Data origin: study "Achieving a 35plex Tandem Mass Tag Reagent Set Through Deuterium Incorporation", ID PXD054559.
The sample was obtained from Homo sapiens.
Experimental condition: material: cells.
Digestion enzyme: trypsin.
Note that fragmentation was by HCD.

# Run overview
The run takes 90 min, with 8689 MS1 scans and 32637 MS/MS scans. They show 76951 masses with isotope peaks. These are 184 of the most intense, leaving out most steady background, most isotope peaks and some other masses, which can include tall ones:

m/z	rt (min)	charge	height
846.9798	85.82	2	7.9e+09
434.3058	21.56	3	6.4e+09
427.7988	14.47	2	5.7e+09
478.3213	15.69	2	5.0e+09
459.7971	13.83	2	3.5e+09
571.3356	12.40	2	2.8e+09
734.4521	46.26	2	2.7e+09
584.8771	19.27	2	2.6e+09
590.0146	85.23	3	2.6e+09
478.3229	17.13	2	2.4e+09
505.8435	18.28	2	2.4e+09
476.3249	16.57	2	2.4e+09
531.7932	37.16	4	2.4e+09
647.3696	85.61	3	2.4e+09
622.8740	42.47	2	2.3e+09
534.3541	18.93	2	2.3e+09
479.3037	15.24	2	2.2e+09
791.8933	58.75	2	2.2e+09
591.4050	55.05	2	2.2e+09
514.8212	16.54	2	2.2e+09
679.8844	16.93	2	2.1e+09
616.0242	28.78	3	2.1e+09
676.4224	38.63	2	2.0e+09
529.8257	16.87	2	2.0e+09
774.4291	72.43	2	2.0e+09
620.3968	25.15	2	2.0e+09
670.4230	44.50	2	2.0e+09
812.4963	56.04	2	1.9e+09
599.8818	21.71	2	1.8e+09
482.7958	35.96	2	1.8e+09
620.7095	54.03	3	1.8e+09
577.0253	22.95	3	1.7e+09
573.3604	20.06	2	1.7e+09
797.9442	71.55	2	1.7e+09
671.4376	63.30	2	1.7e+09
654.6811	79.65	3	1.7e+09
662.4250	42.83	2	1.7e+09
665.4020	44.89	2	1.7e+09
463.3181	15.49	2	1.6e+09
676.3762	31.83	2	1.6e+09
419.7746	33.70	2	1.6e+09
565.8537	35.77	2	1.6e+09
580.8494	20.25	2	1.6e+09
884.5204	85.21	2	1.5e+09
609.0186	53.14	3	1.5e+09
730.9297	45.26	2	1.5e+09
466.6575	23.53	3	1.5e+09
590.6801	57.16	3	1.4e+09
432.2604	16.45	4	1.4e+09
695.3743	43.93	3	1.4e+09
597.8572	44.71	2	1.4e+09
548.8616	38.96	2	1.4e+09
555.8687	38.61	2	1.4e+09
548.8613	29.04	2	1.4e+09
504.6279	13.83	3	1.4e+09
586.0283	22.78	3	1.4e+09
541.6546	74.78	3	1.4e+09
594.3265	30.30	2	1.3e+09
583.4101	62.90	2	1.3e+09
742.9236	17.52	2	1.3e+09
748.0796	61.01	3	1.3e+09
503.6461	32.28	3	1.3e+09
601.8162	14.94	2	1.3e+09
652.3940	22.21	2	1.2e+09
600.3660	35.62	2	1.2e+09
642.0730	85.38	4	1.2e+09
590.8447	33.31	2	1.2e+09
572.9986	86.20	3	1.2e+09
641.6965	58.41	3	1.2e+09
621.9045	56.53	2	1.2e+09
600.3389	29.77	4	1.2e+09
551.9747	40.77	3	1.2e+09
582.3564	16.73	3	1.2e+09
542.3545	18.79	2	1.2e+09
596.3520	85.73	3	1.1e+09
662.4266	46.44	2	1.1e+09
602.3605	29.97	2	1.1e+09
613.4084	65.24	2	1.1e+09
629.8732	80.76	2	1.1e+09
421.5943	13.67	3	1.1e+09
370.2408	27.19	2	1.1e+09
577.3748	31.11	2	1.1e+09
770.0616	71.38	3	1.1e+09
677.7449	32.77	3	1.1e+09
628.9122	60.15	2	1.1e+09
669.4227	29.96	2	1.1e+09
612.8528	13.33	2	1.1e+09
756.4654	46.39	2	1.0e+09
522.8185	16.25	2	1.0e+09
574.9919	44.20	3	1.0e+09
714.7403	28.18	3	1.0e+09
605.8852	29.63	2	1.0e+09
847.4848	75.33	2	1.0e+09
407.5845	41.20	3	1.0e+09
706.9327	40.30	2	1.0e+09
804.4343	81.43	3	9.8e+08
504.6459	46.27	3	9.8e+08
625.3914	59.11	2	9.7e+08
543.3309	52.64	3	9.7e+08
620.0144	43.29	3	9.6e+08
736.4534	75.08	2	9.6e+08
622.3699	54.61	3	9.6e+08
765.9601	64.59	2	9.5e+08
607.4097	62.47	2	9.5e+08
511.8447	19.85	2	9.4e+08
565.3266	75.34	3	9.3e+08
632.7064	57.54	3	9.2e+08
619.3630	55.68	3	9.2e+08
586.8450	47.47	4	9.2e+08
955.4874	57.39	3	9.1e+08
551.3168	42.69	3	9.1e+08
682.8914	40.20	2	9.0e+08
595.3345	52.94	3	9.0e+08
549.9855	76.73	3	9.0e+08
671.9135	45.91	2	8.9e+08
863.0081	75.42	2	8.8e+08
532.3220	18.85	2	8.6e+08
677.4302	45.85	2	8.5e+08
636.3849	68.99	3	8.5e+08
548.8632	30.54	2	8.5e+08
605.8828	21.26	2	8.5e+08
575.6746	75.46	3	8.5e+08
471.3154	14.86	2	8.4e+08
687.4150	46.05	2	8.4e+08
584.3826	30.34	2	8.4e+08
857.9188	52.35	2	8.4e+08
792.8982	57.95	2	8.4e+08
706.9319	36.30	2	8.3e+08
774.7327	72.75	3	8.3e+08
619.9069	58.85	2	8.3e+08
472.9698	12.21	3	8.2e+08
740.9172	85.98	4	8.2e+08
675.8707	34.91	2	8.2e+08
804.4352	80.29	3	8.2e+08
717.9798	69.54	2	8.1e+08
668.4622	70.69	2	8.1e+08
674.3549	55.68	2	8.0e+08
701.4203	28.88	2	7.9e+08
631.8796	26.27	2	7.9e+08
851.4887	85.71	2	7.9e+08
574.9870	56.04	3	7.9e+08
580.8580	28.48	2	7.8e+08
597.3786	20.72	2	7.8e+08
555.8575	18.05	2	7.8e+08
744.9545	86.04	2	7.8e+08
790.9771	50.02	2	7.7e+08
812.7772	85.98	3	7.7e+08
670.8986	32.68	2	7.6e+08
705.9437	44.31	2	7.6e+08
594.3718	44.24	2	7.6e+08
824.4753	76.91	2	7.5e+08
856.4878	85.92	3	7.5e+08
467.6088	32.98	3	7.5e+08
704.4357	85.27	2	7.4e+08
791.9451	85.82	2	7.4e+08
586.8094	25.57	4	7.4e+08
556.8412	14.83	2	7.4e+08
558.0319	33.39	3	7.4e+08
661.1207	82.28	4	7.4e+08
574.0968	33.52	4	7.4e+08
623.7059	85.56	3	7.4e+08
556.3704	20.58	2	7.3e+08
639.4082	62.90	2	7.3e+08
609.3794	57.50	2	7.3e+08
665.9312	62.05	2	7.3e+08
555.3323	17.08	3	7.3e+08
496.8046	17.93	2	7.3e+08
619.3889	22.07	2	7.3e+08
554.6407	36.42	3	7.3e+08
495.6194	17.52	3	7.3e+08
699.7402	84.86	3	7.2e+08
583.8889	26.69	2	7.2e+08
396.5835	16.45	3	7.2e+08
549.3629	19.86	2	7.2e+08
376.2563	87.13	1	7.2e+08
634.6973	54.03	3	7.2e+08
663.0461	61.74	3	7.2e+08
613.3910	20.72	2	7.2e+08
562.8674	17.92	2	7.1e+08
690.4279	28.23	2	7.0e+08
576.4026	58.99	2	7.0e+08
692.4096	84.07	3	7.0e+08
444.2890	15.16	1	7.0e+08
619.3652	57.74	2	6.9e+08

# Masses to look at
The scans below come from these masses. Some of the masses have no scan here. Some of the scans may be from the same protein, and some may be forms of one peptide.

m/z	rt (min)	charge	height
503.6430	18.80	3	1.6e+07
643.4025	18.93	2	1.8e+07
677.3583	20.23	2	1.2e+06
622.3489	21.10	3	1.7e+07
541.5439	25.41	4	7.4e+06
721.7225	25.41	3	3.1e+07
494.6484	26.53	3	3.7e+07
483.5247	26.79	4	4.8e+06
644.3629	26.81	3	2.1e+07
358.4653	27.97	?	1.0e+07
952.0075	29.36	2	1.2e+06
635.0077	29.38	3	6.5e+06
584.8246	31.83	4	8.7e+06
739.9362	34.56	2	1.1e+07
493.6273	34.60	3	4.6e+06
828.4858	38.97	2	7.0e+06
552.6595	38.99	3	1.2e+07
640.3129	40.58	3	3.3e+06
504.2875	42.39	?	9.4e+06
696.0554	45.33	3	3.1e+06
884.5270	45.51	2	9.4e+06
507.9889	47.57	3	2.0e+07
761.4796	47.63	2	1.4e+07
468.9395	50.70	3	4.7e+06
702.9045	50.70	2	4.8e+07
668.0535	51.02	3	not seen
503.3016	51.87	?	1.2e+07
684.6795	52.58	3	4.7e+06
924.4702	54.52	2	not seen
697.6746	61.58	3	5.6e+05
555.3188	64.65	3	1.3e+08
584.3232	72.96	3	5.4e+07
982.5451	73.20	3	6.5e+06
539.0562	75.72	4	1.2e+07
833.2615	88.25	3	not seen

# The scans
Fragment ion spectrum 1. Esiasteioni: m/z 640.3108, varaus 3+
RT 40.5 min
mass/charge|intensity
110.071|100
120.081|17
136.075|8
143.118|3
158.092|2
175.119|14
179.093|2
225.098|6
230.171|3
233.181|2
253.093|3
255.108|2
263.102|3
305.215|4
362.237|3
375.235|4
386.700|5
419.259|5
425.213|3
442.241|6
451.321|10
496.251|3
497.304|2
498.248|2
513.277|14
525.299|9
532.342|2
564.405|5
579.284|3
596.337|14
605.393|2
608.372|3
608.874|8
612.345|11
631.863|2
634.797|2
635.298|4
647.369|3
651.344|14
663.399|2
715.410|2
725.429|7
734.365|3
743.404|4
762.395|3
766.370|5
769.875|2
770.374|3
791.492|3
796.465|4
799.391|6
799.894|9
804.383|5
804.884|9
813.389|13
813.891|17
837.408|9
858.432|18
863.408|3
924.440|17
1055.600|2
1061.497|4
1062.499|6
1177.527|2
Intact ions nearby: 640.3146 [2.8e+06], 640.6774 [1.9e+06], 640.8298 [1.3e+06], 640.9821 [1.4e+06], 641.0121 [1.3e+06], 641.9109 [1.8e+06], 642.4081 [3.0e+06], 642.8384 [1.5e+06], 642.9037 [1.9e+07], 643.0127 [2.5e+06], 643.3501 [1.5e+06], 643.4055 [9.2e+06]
Top candidate: (tmtpro)-GYAFN(deam)HSADFETVR
Conf.: 99%
Source protein: Actin-related protein 2 (ACTR2, P61160)
Fragment assignments:
110.071,H immonium
120.081,F immonium
136.075,Y immonium
158.092,y1-NH3
175.119,y1
225.098,int. HS
253.093,int. N(deam)H
263.102,int. FN(deam)
305.215,cleaved tag
362.237,b1
375.235,y3
497.304,a2
498.248,b6 2+
525.299,b2
596.337,b3
634.797,b9 2+
651.344,y5
715.410,a4
743.404,b4
766.370,y6
837.408,y7
858.432,b5
924.440,y8
1061.497,y9

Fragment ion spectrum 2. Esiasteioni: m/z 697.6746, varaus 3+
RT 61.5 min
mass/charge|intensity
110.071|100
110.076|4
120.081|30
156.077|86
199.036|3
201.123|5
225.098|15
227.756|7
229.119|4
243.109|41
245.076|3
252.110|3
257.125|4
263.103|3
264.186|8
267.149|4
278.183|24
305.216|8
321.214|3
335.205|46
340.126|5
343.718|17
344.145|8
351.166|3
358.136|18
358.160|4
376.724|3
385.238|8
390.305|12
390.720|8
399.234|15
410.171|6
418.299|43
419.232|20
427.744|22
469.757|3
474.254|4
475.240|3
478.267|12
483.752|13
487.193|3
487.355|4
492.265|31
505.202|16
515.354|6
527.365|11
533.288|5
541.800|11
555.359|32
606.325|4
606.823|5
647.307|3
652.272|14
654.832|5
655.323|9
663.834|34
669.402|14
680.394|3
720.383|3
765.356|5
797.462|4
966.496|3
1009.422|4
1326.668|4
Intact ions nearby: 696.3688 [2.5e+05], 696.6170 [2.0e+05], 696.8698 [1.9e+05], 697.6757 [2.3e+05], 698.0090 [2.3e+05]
Top candidate: (tmtpro)-LHNQGEVEDIFFDSH
Conf.: 99%
Source protein: Protocadherin Fat 1 (FAT1, Q14517)
Fragment assignments:
110.071,H immonium
120.081,F immonium
156.077,y1
201.123,int. EV-CO
225.098,y2-H2O
229.119,int. EV
243.109,y2
245.076,int. ED
252.110,int. HN
263.103,int. FD
278.183,b2 2+
305.216,cleaved tag
335.205,b3 2+
340.126,y3-H2O
344.145,int. VED
358.136,y3
358.160,int. EVE
390.305,a1
390.720,b4-NH3 2+
399.234,b4 2+
410.171,int. FFD
418.299,b1
419.232,b5-NH3 2+
427.744,b5 2+
483.752,b6-NH3 2+
487.193,y4-H2O
492.265,b6 2+
505.202,y4
527.365,a2
533.288,b7-NH3 2+
541.800,b7 2+
555.359,b2
606.325,b8 2+
606.823,b8 2+ M+1
652.272,y5
654.832,b9-H2O 2+
655.323,b9-NH3 2+
663.834,b9 2+
669.402,b3
720.383,b10 2+
765.356,y6
797.462,b4
966.496,b6-NH3
1009.422,y8
1326.668,b9

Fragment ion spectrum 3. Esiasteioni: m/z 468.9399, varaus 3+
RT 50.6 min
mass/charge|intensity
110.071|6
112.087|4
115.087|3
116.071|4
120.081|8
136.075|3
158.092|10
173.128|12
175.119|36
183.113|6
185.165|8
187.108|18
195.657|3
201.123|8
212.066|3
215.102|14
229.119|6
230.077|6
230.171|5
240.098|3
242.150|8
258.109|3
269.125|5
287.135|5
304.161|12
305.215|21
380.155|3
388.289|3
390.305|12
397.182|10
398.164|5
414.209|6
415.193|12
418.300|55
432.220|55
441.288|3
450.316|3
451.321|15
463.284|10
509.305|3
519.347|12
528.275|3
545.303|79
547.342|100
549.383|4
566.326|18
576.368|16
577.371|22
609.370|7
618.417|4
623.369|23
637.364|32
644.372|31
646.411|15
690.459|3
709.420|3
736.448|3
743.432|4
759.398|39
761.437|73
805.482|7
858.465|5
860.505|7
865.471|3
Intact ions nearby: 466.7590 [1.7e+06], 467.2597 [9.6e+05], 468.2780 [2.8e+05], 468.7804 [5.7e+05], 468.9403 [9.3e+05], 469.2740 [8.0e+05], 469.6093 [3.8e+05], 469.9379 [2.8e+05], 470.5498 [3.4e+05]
Top candidate: (tmtpro)-LEVDVIQER
Conf.: 99%
Source protein: High mobility group protein 20A (HMG20A, Q9NP66)
Fragment assignments:
112.087,R-NH3 immonium
158.092,y1-NH3
175.119,y1
187.108,int. VD-CO
201.123,int. EV-CO
215.102,int. VD
229.119,int. EV
240.098,int. QE-H2O
242.150,int. IQ
258.109,int. QE
287.135,y2-NH3
304.161,y2
305.215,cleaved tag
390.305,a1
414.209,y3-H2O
415.193,y3-NH3
418.300,b1
432.220,y3
519.347,a2
528.275,y4-NH3
545.303,y4
547.342,b2
618.417,a3
644.372,y5
646.411,b3
743.432,b4-H2O
759.398,y6
761.437,b4
858.465,y7
860.505,b5

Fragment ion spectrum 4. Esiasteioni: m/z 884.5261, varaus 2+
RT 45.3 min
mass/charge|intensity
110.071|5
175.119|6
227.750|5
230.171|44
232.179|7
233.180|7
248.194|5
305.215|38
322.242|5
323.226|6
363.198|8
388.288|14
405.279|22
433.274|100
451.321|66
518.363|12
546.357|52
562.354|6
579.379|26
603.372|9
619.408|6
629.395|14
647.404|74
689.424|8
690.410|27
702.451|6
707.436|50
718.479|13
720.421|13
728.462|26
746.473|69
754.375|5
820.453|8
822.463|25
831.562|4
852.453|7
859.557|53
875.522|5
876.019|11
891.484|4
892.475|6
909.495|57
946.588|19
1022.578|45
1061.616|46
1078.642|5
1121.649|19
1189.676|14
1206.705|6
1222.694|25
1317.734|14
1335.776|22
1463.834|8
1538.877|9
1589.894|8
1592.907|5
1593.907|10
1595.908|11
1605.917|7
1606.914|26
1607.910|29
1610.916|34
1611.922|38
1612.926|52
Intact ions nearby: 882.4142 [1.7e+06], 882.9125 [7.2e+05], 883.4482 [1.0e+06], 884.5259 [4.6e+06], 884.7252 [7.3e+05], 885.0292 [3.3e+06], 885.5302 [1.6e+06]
Top candidate: (tmtpro)-QLTVLSDQQK(tmtpro)
Conf.: 99%
Source protein: Exportin-T (XPOT, O43592)
Fragment assignments:
305.215,cleaved tag
405.279,a1
433.274,b1
451.321,y1
518.363,a2
546.357,b2
562.354,y2-NH3
579.379,y2
619.408,a3
629.395,b3-H2O
647.404,b3
689.424,y3-H2O
690.410,y3-NH3
707.436,y3
718.479,a4
728.462,b4-H2O
746.473,b4
822.463,y4
831.562,a5
859.557,b5
875.522,precursor-H2O 2+
876.019,precursor-NH3 2+
891.484,y5-H2O
892.475,y5-NH3
909.495,y5
946.588,b6
1022.578,y6
1061.616,b7
1121.649,y7
1189.676,b8
1222.694,y8
1317.734,b9
1335.776,y9

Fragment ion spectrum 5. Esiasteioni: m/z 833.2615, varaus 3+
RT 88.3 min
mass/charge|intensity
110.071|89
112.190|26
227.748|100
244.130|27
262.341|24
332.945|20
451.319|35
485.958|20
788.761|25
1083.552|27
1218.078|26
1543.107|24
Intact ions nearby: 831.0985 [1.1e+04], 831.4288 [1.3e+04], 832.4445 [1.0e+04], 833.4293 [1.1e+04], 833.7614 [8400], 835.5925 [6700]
Top candidate: unidentified

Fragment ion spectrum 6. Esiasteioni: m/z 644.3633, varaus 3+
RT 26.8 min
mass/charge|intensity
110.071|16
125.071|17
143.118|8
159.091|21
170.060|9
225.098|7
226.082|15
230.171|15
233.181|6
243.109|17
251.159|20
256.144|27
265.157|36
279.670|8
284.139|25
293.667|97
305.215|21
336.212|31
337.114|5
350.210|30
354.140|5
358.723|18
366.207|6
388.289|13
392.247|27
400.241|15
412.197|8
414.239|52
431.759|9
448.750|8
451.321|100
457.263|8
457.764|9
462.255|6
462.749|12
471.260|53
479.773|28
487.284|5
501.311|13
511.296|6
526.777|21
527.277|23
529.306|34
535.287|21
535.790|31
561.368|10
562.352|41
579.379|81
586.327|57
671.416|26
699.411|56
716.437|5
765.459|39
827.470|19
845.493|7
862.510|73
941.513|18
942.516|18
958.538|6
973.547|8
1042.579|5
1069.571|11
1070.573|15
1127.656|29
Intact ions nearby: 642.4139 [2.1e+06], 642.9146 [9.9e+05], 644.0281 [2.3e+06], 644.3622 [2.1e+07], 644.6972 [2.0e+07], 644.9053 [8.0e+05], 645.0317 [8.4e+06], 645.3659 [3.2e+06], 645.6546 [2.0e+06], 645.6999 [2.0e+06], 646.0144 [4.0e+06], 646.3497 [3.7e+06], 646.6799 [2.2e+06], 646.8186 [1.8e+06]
Top candidate: (tmtpro)-SHGLQNQPWQK(tmtpro)
Conf.: 99%
Source protein: Transcriptional repressor NF-X1 (NFX1, Q12986)
Fragment assignments:
110.071,H immonium
159.091,W immonium
243.109,int. QN
256.144,int. PW-CO
265.157,b2 2+
284.139,int. PW
293.667,b3 2+
305.215,cleaved tag
350.210,b4 2+
392.247,b1
412.197,int. QPW
414.239,b5 2+
431.759,y4 2+
451.321,y1
462.255,b6-H2O 2+
462.749,b6-NH3 2+
471.260,b6 2+
501.311,a2
511.296,b2-H2O
526.777,b7-NH3 2+
527.277,b7-NH3 2+ M+1
529.306,b2
535.287,b7 2+
561.368,y2-H2O
562.352,y2-NH3
579.379,y2
586.327,b3
671.416,a4
699.411,b4
765.459,y3
827.470,b5
845.493,y4-NH3
862.510,y4
941.513,b6
942.516,b6 M+1
973.547,y5-NH3
1069.571,b7

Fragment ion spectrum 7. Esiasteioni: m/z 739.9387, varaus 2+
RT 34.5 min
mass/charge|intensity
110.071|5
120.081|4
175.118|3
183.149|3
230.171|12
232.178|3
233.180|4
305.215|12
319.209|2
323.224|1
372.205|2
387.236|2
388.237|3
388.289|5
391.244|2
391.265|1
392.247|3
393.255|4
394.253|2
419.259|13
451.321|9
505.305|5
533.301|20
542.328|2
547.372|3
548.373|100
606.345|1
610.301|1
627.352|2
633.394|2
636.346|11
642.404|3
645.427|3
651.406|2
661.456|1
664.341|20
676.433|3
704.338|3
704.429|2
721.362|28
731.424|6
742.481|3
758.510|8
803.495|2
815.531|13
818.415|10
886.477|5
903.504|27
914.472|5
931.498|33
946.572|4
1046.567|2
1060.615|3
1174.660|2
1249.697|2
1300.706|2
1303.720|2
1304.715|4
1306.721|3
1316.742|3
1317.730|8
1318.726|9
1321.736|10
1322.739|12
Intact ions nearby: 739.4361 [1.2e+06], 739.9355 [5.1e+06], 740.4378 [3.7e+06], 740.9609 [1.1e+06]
Top candidate: (tmtpro)-NNMGPIPK(tmtpro)
Conf.: 99%
Source protein: Transcriptional repressor NF-X1 (NFX1, Q12986)
Fragment assignments:
305.215,cleaved tag
391.265,a1
419.259,b1
451.321,y1
505.305,a2
533.301,b2
548.373,y2
636.346,a3
661.456,y3
664.341,b3
704.338,b4-NH3
721.362,b4
731.424,precursor-NH3 2+
758.510,y4
815.531,y5
818.415,b5
903.504,a6
914.472,b6-NH3
931.498,b6
946.572,y6
1060.615,y7

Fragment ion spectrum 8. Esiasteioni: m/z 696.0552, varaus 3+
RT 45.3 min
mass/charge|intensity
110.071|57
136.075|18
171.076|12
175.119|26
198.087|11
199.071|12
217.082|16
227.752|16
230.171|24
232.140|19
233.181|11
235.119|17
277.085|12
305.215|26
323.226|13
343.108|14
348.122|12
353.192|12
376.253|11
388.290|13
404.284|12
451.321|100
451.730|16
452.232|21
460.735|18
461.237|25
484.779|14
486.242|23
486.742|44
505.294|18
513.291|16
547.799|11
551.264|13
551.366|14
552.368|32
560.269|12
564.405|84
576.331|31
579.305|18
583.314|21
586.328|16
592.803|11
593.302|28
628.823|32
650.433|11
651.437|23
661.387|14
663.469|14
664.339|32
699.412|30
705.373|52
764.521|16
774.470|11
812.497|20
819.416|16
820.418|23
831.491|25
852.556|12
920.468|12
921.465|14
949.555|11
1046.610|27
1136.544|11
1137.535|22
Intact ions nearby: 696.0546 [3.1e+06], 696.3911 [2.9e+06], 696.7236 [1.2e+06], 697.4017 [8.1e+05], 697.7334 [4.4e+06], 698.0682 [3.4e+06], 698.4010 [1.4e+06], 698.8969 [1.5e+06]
Top candidate: (tmtpro)-AEAENTSEVSTVLK(tmtpro)
Conf.: 99%
Source protein: Serine/threonine-protein kinase N1 (PKN1, Q16512)
Fragment assignments:
305.215,cleaved tag
376.253,b1
451.321,y1
505.294,b2
564.405,y2
576.331,b3
663.469,y3
705.373,b4
764.521,y4
819.416,b5
920.468,b6
921.465,b6 M+1
1136.544,b8

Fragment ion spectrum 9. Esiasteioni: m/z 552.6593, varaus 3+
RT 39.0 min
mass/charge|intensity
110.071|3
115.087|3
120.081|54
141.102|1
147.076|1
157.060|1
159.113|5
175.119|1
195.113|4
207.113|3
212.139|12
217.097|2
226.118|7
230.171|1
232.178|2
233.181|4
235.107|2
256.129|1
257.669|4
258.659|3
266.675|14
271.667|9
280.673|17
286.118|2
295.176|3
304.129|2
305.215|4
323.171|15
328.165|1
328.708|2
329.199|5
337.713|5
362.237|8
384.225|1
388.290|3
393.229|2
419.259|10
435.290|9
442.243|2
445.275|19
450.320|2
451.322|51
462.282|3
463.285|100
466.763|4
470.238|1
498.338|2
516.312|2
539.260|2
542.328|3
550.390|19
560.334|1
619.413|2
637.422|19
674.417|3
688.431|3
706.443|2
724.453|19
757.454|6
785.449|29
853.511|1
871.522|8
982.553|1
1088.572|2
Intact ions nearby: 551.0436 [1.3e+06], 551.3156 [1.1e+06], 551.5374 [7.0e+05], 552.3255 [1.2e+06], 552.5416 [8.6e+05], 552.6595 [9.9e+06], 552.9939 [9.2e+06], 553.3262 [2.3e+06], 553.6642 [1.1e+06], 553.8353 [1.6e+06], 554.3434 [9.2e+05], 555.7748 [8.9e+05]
Top candidate: (tmtpro)-GTPPQFSSVK(tmtpro)
Conf.: 99%
Source protein: Protocadherin Fat 1 (FAT1, Q14517)
Fragment assignments:
120.081,F immonium
195.113,int. PP
207.113,int. FS-CO
217.097,int. FS-H2O
226.118,int. PQ
235.107,int. FS
305.215,cleaved tag
323.171,int. PPQ
362.237,b1
435.290,a2
445.275,b2-H2O
451.322,y1
463.285,b2
470.238,int. PPQF
542.328,b3-H2O
550.390,y2
560.334,b3
619.413,y3-H2O
637.422,y3
706.443,y4-H2O
724.453,y4
757.454,a5
785.449,b5
853.511,y5-H2O
871.522,y5
982.553,y6-NH3
1088.572,b8-H2O

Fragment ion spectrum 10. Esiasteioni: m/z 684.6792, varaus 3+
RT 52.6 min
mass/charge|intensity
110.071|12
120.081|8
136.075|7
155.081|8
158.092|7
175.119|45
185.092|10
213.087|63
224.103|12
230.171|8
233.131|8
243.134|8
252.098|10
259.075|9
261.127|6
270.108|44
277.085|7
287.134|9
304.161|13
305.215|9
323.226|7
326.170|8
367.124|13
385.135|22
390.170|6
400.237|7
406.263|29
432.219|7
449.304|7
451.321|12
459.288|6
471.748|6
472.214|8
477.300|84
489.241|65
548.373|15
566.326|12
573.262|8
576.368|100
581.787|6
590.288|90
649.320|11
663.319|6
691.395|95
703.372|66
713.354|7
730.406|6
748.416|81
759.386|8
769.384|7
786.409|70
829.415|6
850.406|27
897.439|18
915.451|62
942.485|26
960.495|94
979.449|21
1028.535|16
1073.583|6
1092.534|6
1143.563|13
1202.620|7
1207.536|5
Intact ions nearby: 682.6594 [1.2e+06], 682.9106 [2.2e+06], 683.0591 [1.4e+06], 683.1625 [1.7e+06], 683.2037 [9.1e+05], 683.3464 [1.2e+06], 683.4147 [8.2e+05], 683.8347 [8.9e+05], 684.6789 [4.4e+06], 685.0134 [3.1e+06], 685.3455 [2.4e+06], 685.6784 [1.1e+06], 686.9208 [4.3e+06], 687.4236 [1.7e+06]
Top candidate: (tmtpro)-TAVDGPDLEM(ox)LTGQER
Conf.: 99%
Source protein: Peptidyl-prolyl cis-trans isomerase FKBP8 (FKBP8, Q14318)
Fragment assignments:
155.081,int. GP
158.092,y1-NH3
175.119,y1
185.092,int. PD-CO
213.087,int. PD
233.131,int. M(ox)L-CO
243.134,int. LE
259.075,int. EM(ox)-H2O
261.127,int. M(ox)L
270.108,int. DGP
277.085,int. EM(ox)
287.134,y2-NH3
304.161,y2
305.215,cleaved tag
326.170,int. PDL
385.135,int. DGPD
390.170,int. LEM(ox)
406.263,b1
432.219,y3
449.304,a2
459.288,b2-H2O
472.214,y4-NH3
477.300,b2
489.241,y4
548.373,a3
573.262,y5-NH3
576.368,b3
590.288,y5
691.395,b4
703.372,y6
730.406,b5-H2O
748.416,b5
786.409,y7-CH4SO
850.406,y7
915.451,y8-CH4SO
942.485,b7-H2O
960.495,b7
979.449,y8
1028.535,y9-CH4SO
1073.583,b8
1092.534,y9
1143.563,y10-CH4SO
1202.620,b9

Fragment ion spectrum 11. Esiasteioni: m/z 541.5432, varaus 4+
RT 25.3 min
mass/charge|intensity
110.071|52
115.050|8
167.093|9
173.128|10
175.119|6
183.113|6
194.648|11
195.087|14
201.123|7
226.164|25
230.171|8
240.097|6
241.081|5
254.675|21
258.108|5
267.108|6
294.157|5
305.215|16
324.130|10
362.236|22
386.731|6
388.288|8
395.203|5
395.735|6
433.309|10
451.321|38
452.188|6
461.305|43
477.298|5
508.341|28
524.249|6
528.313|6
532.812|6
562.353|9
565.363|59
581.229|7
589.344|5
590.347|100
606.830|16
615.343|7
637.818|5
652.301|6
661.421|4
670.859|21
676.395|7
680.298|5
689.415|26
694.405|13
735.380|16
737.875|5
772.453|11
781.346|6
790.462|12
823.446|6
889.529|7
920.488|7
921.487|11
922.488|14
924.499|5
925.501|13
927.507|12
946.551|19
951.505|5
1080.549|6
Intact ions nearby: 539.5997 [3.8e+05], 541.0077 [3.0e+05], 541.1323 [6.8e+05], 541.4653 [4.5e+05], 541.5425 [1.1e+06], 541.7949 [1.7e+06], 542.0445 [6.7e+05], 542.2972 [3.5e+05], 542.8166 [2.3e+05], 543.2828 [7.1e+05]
Top candidate: (tmtpro)-GVEVTVGHEQEEGGK(tmtpro)
Conf.: 99%
Source protein: Glutamine amidotransferase-like class 1 domain-containing protein 3, mitochondrial (GATD3, P0DPI2)
Fragment assignments:
110.071,H immonium
115.050,int. GG
167.093,int. GH-CO
173.128,int. VT-CO
183.113,int. VT-H2O
195.087,int. GH
201.123,int. VT
226.164,y1 2+
240.097,int. EQ-H2O
254.675,y2 2+
258.108,int. EQ
267.108,int. HE
294.157,int. VGH
305.215,cleaved tag
324.130,int. GHE
362.236,b1
395.203,int. TVGH
433.309,a2
451.321,y1
452.188,int. GHEQ
461.305,b2
508.341,y2
562.353,a3
565.363,y3
590.347,b3
606.830,b9 2+
637.818,y9 2+
661.421,a4
670.859,b10 2+
676.395,y4-H2O
689.415,b4
694.405,y4
735.380,b11 2+
737.875,y11 2+
772.453,b5-H2O
790.462,b5
823.446,y5
889.529,b6
946.551,b7
951.505,y6
1080.549,y7

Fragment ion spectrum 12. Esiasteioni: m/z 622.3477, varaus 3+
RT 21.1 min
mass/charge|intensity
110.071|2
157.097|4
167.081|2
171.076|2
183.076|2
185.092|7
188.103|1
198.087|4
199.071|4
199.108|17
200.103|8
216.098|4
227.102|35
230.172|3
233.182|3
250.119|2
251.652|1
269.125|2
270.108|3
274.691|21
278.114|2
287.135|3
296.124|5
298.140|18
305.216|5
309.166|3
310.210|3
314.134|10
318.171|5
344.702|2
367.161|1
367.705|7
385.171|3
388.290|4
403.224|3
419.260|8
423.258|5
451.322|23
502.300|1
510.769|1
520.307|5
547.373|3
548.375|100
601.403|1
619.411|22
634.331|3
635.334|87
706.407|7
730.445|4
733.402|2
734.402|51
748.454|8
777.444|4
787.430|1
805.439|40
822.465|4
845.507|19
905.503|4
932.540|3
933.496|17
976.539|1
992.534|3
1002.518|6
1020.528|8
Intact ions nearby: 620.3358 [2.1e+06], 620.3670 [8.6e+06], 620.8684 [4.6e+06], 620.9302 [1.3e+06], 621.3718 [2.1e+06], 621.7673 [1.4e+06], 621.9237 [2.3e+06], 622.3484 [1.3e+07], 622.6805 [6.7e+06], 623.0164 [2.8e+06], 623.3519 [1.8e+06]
Top candidate: (tmtpro)-NTDVAQSPEAPK(tmtpro)
Conf.: 99%
Source protein: Ribosome-binding protein 1 (RRBP1, Q9P2E9)
Fragment assignments:
157.097,int. SP-CO
167.081,int. SP-H2O
185.092,int. SP
188.103,int. QS-CO
198.087,int. QS-H2O
199.108,int. PE-CO
200.103,int. AQ
216.098,int. QS
227.102,int. PE
269.125,int. AQS-H2O
274.691,y2 2+
287.135,int. AQS
296.124,int. SPE-H2O
298.140,int. PEA
305.216,cleaved tag
310.210,y3 2+
314.134,int. SPE
385.171,int. SPEA
419.260,b1
423.258,y5 2+
451.322,y1
502.300,b2-H2O
520.307,b2
548.375,y2
601.403,y3-H2O
619.411,y3
635.334,b3
706.407,a4
730.445,y4-H2O
734.402,b4
748.454,y4
777.444,a5
787.430,b5-H2O
805.439,b5
845.507,y5
905.503,a6
932.540,y6
933.496,b6
992.534,a7
1002.518,b7-H2O
1020.528,b7

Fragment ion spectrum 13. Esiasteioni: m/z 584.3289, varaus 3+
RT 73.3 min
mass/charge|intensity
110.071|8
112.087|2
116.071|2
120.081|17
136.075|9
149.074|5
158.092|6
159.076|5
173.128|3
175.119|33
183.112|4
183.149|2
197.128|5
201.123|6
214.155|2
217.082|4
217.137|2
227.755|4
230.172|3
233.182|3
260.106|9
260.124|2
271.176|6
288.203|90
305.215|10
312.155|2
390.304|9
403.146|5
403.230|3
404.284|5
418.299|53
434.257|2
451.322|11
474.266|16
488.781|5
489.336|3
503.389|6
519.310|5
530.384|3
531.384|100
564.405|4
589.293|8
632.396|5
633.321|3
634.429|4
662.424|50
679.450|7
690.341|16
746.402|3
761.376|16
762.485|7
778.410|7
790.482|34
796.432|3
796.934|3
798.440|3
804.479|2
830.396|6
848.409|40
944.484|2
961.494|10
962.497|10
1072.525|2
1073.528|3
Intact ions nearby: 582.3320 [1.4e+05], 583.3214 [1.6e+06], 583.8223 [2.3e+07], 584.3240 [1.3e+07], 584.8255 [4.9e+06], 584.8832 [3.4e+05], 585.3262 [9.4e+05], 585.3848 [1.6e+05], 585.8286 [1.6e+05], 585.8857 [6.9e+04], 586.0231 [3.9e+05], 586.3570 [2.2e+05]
Top candidate: (tmtpro)-LIMQISATDADIR
Conf.: 99%
Source protein: Protocadherin Fat 1 (FAT1, Q14517)
Fragment assignments:
112.087,R-NH3 immonium
158.092,y1-NH3
159.076,int. SA
173.128,int. IS-CO
175.119,y1
183.112,int. IS-H2O
201.123,int. IS
217.082,int. TD
260.106,int. MQ
260.124,int. SAT
271.176,y2-NH3
288.203,y2
305.215,cleaved tag
390.304,a1
403.146,int. TDAD
403.230,y3
418.299,b1
474.266,y4
503.389,a2
531.384,b2
589.293,y5
634.429,a3
662.424,b3
690.341,y6
761.376,y7
762.485,a4
790.482,b4
830.396,y8-H2O
848.409,y8
961.494,y9
962.497,y9 M+1
1072.525,y10-NH3
1073.528,y10-NH3 M+1

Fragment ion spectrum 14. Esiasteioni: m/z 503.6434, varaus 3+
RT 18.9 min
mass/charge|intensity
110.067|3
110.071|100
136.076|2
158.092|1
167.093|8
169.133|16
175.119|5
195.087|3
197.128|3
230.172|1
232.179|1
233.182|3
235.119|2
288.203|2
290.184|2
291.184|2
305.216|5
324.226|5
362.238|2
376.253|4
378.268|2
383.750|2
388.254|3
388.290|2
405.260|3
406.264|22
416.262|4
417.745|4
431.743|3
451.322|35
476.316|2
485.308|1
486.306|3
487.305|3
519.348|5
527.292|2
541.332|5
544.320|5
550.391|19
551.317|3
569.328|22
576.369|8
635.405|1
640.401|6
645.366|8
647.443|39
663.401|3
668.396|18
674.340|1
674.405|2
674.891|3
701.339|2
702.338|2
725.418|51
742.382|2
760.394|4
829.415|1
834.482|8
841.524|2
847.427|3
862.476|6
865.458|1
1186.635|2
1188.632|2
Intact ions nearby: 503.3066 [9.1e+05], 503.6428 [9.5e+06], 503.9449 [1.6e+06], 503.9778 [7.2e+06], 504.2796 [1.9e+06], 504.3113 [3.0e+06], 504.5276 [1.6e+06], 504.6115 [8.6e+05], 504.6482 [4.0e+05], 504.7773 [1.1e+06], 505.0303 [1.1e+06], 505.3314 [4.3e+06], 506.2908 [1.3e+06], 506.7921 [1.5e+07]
Top candidate: (tmtpro)-TYVGHPVK(tmtpro)
Conf.: 99%
Source protein: Protocadherin Fat 1 (FAT1, Q14517)
Fragment assignments:
110.071,H immonium
136.076,Y immonium
167.093,int. GH-CO
169.133,int. PV-CO
195.087,int. GH
197.128,int. PV
235.119,int. HP
305.216,cleaved tag
324.226,y3 2+
378.268,a1
406.264,b1
431.743,b5 2+
451.322,y1
541.332,a2
550.391,y2
551.317,b2-H2O
569.328,b2
640.401,a3
647.443,y3
668.396,b3
725.418,b4
834.482,a5
841.524,y5
862.476,b5

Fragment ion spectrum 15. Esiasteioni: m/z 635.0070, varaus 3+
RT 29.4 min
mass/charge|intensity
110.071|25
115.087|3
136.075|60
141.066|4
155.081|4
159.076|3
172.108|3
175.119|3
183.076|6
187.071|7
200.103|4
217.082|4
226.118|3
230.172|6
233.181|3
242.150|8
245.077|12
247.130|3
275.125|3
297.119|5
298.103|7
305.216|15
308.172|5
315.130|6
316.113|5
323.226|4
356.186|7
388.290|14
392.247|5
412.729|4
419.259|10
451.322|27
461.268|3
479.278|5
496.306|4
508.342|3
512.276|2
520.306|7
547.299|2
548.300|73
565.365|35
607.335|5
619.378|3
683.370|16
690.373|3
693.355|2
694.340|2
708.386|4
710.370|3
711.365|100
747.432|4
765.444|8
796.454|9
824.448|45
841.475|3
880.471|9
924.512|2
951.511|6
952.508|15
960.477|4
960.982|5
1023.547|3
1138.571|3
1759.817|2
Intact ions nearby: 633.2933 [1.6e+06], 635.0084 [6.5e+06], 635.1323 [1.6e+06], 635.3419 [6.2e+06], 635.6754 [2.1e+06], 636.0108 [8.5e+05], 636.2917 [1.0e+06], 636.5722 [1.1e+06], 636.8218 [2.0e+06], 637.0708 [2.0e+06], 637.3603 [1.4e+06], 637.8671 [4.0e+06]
Top candidate: (tmtpro)-NEYLQADEANK(tmtpro)
Conf.: 99%
Source protein: E3 ubiquitin-protein ligase RNF14 (RNF14, Q9UBS8)
Fragment assignments:
136.075,Y immonium
159.076,int. AD-CO
172.108,int. QA-CO
187.071,int. AD
200.103,int. QA
217.082,int. DE-CO
242.150,int. LQ
245.077,int. DE
298.103,int. ADE-H2O
305.216,cleaved tag
315.130,int. QAD
316.113,int. ADE
419.259,b1
451.322,y1
520.306,a2
548.300,b2
565.365,y2
619.378,y3-NH3
683.370,a3
693.355,b3-H2O
694.340,b3-NH3
711.365,b3
747.432,y4-H2O
765.444,y4
796.454,a4
824.448,b4
880.471,y5
924.512,a5
951.511,y6
952.508,b5
1023.547,b6
1138.571,b7

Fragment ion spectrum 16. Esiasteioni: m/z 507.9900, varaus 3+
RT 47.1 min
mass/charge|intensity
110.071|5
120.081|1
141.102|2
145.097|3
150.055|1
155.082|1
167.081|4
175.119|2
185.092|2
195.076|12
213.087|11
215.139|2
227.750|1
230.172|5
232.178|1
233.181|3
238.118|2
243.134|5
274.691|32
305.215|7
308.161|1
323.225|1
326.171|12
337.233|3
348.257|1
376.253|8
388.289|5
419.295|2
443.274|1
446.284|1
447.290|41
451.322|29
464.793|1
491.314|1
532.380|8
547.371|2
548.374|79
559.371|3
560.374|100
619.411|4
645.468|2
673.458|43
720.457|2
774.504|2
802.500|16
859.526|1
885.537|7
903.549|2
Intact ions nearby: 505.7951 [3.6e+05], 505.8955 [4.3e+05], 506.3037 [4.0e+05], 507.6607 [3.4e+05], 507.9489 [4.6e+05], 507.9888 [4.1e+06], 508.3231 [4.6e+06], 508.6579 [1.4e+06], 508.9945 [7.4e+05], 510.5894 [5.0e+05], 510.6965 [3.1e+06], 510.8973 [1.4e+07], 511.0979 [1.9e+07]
Top candidate: (tmtpro)-AAILETAPK(tmtpro)
Conf.: 99%
Source protein: Ribosome-binding protein 1 (RRBP1, Q9P2E9)
Fragment assignments:
215.139,int. LE-CO
243.134,int. LE
274.691,y2 2+
305.215,cleaved tag
348.257,a1
376.253,b1
419.295,a2
447.290,b2
451.322,y1
532.380,a3
548.374,y2
560.374,b3
619.411,y3
645.468,a4
673.458,b4
720.457,y4
774.504,a5
802.500,b5
885.537,b6-H2O
903.549,b6

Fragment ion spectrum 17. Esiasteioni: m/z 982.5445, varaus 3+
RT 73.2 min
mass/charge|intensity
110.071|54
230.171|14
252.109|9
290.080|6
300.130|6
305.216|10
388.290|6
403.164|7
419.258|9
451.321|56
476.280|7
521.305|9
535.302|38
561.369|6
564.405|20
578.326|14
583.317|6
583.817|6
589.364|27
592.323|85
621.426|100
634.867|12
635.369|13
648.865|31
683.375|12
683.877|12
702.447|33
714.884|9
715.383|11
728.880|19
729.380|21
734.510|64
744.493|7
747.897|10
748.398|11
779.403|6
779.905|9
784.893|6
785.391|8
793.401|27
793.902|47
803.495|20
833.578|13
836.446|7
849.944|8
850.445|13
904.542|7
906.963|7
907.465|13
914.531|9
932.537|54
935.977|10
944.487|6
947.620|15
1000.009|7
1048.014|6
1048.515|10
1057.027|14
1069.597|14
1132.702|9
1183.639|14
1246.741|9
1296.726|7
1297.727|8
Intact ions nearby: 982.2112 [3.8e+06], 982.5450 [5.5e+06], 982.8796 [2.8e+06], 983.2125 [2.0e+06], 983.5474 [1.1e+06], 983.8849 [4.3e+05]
Top candidate: (tmtpro)-NGLLTEHNIC(cam)EINGQNVIGLK(tmtpro) at M+1
Conf.: 80%
Could also be: (tmtpro)-NGLLTEHNIC(cam)EIN(deam)GQNVIGLK(tmtpro), probability 15%
Source protein: Syntenin-1 (SDCBP, O00560)
Fragment assignments (best match):
110.071,H immonium
252.109,int. HN
290.080,int. C(cam)E
300.130,int. NGQ
305.216,cleaved tag
403.164,int. IC(cam)E
419.258,b1
451.321,y1
476.280,b2
535.302,b7 2+
561.369,a3
564.405,y2
583.317,b8-H2O 2+
583.817,b8-H2O 2+ M+1
589.364,b3
592.323,b8 2+
621.426,y3
648.865,b9 2+
702.447,b4
728.880,b10 2+
729.380,b10 2+ M+1
734.510,y4
784.893,b11-NH3 2+
785.391,b11-NH3 2+ M+1
793.401,b11 2+
793.902,b11 2+ M+1
803.495,b5
833.578,y5
849.944,b12 2+
850.445,b12 2+ M+1
904.542,a6
906.963,b13 2+
907.465,b13 2+ M+1
914.531,b6-H2O
932.537,b6
947.620,y6
1048.014,b16-NH3 2+
1048.515,b16-NH3 2+ M+1
1069.597,b7
1132.702,y8
1183.639,b8
1246.741,y9
1296.726,b9
1297.727,b9 M+1

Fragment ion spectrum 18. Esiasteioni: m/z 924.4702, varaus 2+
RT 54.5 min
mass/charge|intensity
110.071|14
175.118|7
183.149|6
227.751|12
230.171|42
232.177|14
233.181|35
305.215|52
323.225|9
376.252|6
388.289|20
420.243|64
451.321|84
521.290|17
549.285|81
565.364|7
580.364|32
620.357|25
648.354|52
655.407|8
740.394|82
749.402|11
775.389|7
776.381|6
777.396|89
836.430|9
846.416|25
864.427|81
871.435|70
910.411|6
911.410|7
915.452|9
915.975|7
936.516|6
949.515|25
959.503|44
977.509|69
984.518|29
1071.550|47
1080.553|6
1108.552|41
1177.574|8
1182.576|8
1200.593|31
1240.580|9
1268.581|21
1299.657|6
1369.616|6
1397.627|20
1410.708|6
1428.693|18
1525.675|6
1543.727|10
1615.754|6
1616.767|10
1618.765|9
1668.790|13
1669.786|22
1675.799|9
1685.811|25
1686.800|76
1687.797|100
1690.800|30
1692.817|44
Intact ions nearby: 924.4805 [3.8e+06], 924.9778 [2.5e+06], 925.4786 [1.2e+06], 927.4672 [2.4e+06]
Top candidate: (tmtpro)-DEVESLMC(cam)EK(tmtpro)
Conf.: 99%
Source protein: Serine/threonine-protein kinase N1 (PKN1, Q16512)
Fragment assignments:
305.215,cleaved tag
420.243,b1
451.321,y1
521.290,a2
549.285,b2
580.364,y2
620.357,a3
648.354,b3
740.394,y3
749.402,a4
777.396,b4
836.430,a5
846.416,b5-H2O
864.427,b5
871.435,y4
949.515,a6
959.503,b6-H2O
977.509,b6
984.518,y5
1071.550,y6
1080.553,a7
1108.552,b7
1182.576,y7-H2O
1200.593,y7
1240.580,a8
1268.581,b8
1299.657,y8
1397.627,b9
1428.693,y9

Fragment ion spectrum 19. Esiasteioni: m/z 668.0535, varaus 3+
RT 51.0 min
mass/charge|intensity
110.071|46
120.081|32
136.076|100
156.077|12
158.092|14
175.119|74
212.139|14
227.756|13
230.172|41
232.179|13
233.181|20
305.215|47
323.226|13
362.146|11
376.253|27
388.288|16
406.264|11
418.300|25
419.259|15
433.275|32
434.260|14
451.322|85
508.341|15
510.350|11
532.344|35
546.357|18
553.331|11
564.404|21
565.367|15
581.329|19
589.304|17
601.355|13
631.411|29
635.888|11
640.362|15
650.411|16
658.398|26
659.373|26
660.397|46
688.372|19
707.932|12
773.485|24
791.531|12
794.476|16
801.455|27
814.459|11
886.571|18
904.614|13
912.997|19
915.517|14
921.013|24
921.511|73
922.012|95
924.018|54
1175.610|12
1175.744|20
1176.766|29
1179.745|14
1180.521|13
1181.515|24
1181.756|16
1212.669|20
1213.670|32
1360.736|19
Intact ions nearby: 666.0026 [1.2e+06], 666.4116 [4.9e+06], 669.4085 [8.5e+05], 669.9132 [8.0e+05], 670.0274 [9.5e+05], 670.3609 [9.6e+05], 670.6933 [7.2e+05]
Top candidate: (tmtpro)-APR(me)FPSNIIVTNGAAR
Conf.: 40%
Could also be: another sequence or form, probability 60%
Source protein: Proline and serine-rich protein 2 (PROSER2, Q86WR7), if the peptide is right
Fragment assignments:
120.081,F immonium
158.092,y1-NH3
175.119,y1
305.215,cleaved tag
376.253,b1
589.304,y6
601.355,b8 2+
688.372,y7
801.455,y8
1212.669,y12

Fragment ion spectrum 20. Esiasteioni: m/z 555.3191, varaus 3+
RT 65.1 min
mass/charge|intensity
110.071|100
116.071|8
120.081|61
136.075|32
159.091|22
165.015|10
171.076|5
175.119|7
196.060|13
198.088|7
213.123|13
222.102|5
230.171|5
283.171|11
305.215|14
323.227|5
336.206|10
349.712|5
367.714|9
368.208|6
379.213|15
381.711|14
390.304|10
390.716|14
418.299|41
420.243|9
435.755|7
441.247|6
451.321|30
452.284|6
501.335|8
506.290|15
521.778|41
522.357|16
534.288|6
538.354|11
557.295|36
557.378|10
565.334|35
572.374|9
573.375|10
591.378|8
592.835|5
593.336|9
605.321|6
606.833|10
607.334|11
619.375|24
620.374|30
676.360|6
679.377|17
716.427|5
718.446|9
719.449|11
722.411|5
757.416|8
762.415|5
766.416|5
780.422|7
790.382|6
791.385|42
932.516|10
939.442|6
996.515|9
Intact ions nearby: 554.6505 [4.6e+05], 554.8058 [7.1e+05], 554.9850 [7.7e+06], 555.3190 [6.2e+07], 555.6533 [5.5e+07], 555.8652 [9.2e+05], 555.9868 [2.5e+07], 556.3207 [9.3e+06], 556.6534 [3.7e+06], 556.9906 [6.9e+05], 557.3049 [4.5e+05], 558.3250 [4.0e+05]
Top candidate: not identified

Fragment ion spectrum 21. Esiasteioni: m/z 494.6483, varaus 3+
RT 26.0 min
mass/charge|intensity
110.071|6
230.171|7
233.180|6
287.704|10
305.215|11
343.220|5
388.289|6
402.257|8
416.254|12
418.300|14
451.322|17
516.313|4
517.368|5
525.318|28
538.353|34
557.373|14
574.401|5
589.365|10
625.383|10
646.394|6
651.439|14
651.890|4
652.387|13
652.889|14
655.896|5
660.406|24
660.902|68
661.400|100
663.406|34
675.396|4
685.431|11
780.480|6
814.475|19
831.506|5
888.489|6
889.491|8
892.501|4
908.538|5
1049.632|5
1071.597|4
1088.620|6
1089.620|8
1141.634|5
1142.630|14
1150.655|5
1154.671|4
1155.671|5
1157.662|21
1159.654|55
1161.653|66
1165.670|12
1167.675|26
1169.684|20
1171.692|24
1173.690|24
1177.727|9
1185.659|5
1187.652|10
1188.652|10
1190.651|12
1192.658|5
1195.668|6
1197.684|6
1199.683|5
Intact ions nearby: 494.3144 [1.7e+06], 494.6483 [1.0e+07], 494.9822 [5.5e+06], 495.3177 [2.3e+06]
Top candidate: (tmtpro)-LRQELSK(tmtpro)
Conf.: 50%
Could also be: (tmtpro)-IRQELSK(tmtpro), probability 45%
Source protein: Ribosome-binding protein 1 (RRBP1, Q9P2E9) (or a close relative)
Fragment assignments (best match):
287.704,b2 2+
305.215,cleaved tag
343.220,b3-NH3 2+
416.254,b4 2+
418.300,b1
451.322,y1
516.313,b6 2+
538.353,y2
557.373,b2-NH3
574.401,b2
651.439,y3
685.431,b3-NH3
780.480,y4
814.475,b4-NH3
831.506,b4
908.538,y5

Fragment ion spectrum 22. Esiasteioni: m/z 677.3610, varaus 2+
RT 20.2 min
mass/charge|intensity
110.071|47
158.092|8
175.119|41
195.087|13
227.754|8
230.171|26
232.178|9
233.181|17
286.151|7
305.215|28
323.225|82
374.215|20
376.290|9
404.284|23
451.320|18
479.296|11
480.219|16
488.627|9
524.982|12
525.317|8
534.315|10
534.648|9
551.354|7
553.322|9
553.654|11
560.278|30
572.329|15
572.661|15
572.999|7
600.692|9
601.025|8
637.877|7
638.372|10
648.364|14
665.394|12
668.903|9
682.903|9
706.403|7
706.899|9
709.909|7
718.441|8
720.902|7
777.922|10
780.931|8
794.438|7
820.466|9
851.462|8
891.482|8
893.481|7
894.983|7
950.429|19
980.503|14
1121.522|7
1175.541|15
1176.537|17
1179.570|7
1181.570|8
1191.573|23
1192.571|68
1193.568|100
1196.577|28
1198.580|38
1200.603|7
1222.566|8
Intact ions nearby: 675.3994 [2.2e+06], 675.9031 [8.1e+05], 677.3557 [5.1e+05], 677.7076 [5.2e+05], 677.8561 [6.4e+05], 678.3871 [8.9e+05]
Top candidate: (tmtpro)-VFNEGEAQR
Conf.: 99%
Source protein: Ribosome-binding protein 1 (RRBP1, Q9P2E9)
Fragment assignments:
158.092,y1-NH3
175.119,y1
286.151,y2-NH3
305.215,cleaved tag
374.215,y3
376.290,a1
404.284,b1
551.354,b2
560.278,y5
648.364,b3-NH3
665.394,b3
794.438,b4
851.462,b5
950.429,y8
980.503,b6

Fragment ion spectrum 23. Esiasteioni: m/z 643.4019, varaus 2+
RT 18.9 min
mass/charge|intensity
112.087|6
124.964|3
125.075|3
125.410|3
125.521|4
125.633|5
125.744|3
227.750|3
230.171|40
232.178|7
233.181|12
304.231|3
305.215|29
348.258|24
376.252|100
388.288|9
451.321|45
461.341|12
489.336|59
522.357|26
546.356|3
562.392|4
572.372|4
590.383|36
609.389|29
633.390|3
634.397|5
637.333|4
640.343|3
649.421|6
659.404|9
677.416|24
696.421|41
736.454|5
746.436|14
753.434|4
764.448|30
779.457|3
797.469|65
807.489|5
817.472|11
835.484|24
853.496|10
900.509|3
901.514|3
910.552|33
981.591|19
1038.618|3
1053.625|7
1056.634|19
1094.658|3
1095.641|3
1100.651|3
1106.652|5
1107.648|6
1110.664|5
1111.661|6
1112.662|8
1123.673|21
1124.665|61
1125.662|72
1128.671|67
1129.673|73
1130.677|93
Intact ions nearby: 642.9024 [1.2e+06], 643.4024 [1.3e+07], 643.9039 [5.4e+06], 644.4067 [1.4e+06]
Top candidate: (tmtpro)-AITSSAK(tmtpro)
Conf.: 99%
Source protein: Peptidyl-prolyl cis-trans isomerase FKBP8 (FKBP8, Q14318)
Fragment assignments:
305.215,cleaved tag
348.258,a1
376.252,b1
451.321,y1
461.341,a2
489.336,b2
522.357,y2
562.392,a3
572.372,b3-H2O
590.383,b3
609.389,y3
634.397,precursor-H2O 2+
649.421,a4
659.404,b4-H2O
677.416,b4
696.421,y4
736.454,a5
746.436,b5-H2O
764.448,b5
779.457,y5-H2O
797.469,y5
807.489,a6
817.472,b6-H2O
835.484,b6
910.552,y6

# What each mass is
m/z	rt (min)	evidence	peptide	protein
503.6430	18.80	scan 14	(tmtpro)-TYVGHPVK(tmtpro)	FAT1
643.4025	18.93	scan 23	(tmtpro)-AITSSAK(tmtpro)	FKBP8
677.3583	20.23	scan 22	(tmtpro)-VFNEGEAQR	RRBP1
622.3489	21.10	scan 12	(tmtpro)-NTDVAQSPEAPK(tmtpro)	RRBP1
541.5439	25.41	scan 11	(tmtpro)-GVEVTVGHEQEEGGK(tmtpro)	GATD3
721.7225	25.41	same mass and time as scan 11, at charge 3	(tmtpro)-GVEVTVGHEQEEGGK(tmtpro)	GATD3
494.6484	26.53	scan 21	(tmtpro)-LRQELSK(tmtpro) (I or L uncertain)	RRBP1 (or a close relative)
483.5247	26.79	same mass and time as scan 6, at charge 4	(tmtpro)-SHGLQNQPWQK(tmtpro)	NFX1
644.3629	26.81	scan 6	(tmtpro)-SHGLQNQPWQK(tmtpro)	NFX1
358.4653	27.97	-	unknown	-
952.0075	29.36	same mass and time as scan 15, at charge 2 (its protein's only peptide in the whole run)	(tmtpro)-NEYLQADEANK(tmtpro)	RNF14 (rests on one peptide)
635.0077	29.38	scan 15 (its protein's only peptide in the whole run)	(tmtpro)-NEYLQADEANK(tmtpro)	RNF14 (rests on one peptide)
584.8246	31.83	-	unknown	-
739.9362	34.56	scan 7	(tmtpro)-NNMGPIPK(tmtpro)	NFX1
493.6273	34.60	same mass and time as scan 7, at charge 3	(tmtpro)-NNMGPIPK(tmtpro)	NFX1
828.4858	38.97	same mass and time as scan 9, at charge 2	(tmtpro)-GTPPQFSSVK(tmtpro)	FAT1
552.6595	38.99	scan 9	(tmtpro)-GTPPQFSSVK(tmtpro)	FAT1
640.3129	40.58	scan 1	(tmtpro)-GYAFN(deam)HSADFETVR	ACTR2
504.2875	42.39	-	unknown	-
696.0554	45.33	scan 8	(tmtpro)-AEAENTSEVSTVLK(tmtpro)	PKN1
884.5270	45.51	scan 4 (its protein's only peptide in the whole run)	(tmtpro)-QLTVLSDQQK(tmtpro)	XPOT (rests on one peptide)
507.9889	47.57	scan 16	(tmtpro)-AAILETAPK(tmtpro)	RRBP1
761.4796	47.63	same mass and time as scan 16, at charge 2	(tmtpro)-AAILETAPK(tmtpro)	RRBP1
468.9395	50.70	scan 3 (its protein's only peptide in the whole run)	(tmtpro)-LEVDVIQER	HMG20A (rests on one peptide)
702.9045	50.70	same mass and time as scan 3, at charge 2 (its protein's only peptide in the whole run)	(tmtpro)-LEVDVIQER	HMG20A (rests on one peptide)
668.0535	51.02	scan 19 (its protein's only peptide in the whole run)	(tmtpro)-APR(me)FPSNIIVTNGAAR (only a guess)	PROSER2, if the peptide is right (rests on one peptide)
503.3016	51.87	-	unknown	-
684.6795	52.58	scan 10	(tmtpro)-TAVDGPDLEM(ox)LTGQER	FKBP8
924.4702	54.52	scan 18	(tmtpro)-DEVESLMC(cam)EK(tmtpro)	PKN1
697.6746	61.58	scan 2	(tmtpro)-LHNQGEVEDIFFDSH	FAT1
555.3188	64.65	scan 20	unknown	-
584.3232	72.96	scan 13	(tmtpro)-LIMQISATDADIR	FAT1
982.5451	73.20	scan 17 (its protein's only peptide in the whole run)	(tmtpro)-NGLLTEHNIC(cam)EINGQNVIGLK(tmtpro) at M+1 (uncertain)	SDCBP (rests on one peptide)
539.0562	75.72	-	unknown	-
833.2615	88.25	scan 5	unknown	-

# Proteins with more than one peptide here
- Scans 2, 9, 13 and 14: 4 peptides of Protocadherin Fat 1 (FAT1, Q14517). These scans cover residues 51-58, 342-351, 693-707 and 3041-3053 of its 4588 residues.
- Scans 6 and 7: 2 peptides of Transcriptional repressor NF-X1 (NFX1, Q12986). These scans cover residues 98-108 and 276-283 of its 1120 residues.
- Scans 8 and 18: 2 peptides of Serine/threonine-protein kinase N1 (PKN1, Q16512). These scans cover residues 383-396 and 655-664 of its 942 residues.
- Scans 10 and 23: 2 peptides of Peptidyl-prolyl cis-trans isomerase FKBP8 (FKBP8, Q14318). These scans cover residues 202-217 and 250-256 of its 412 residues.
- Scans 12, 16, 21 and 22: 4 peptides of Ribosome-binding protein 1 (RRBP1, Q9P2E9). These scans cover residues 167-175, 609-620, 661-669 and 827-833 of its 1410 residues. 1 of the peptides could also come from a close relative.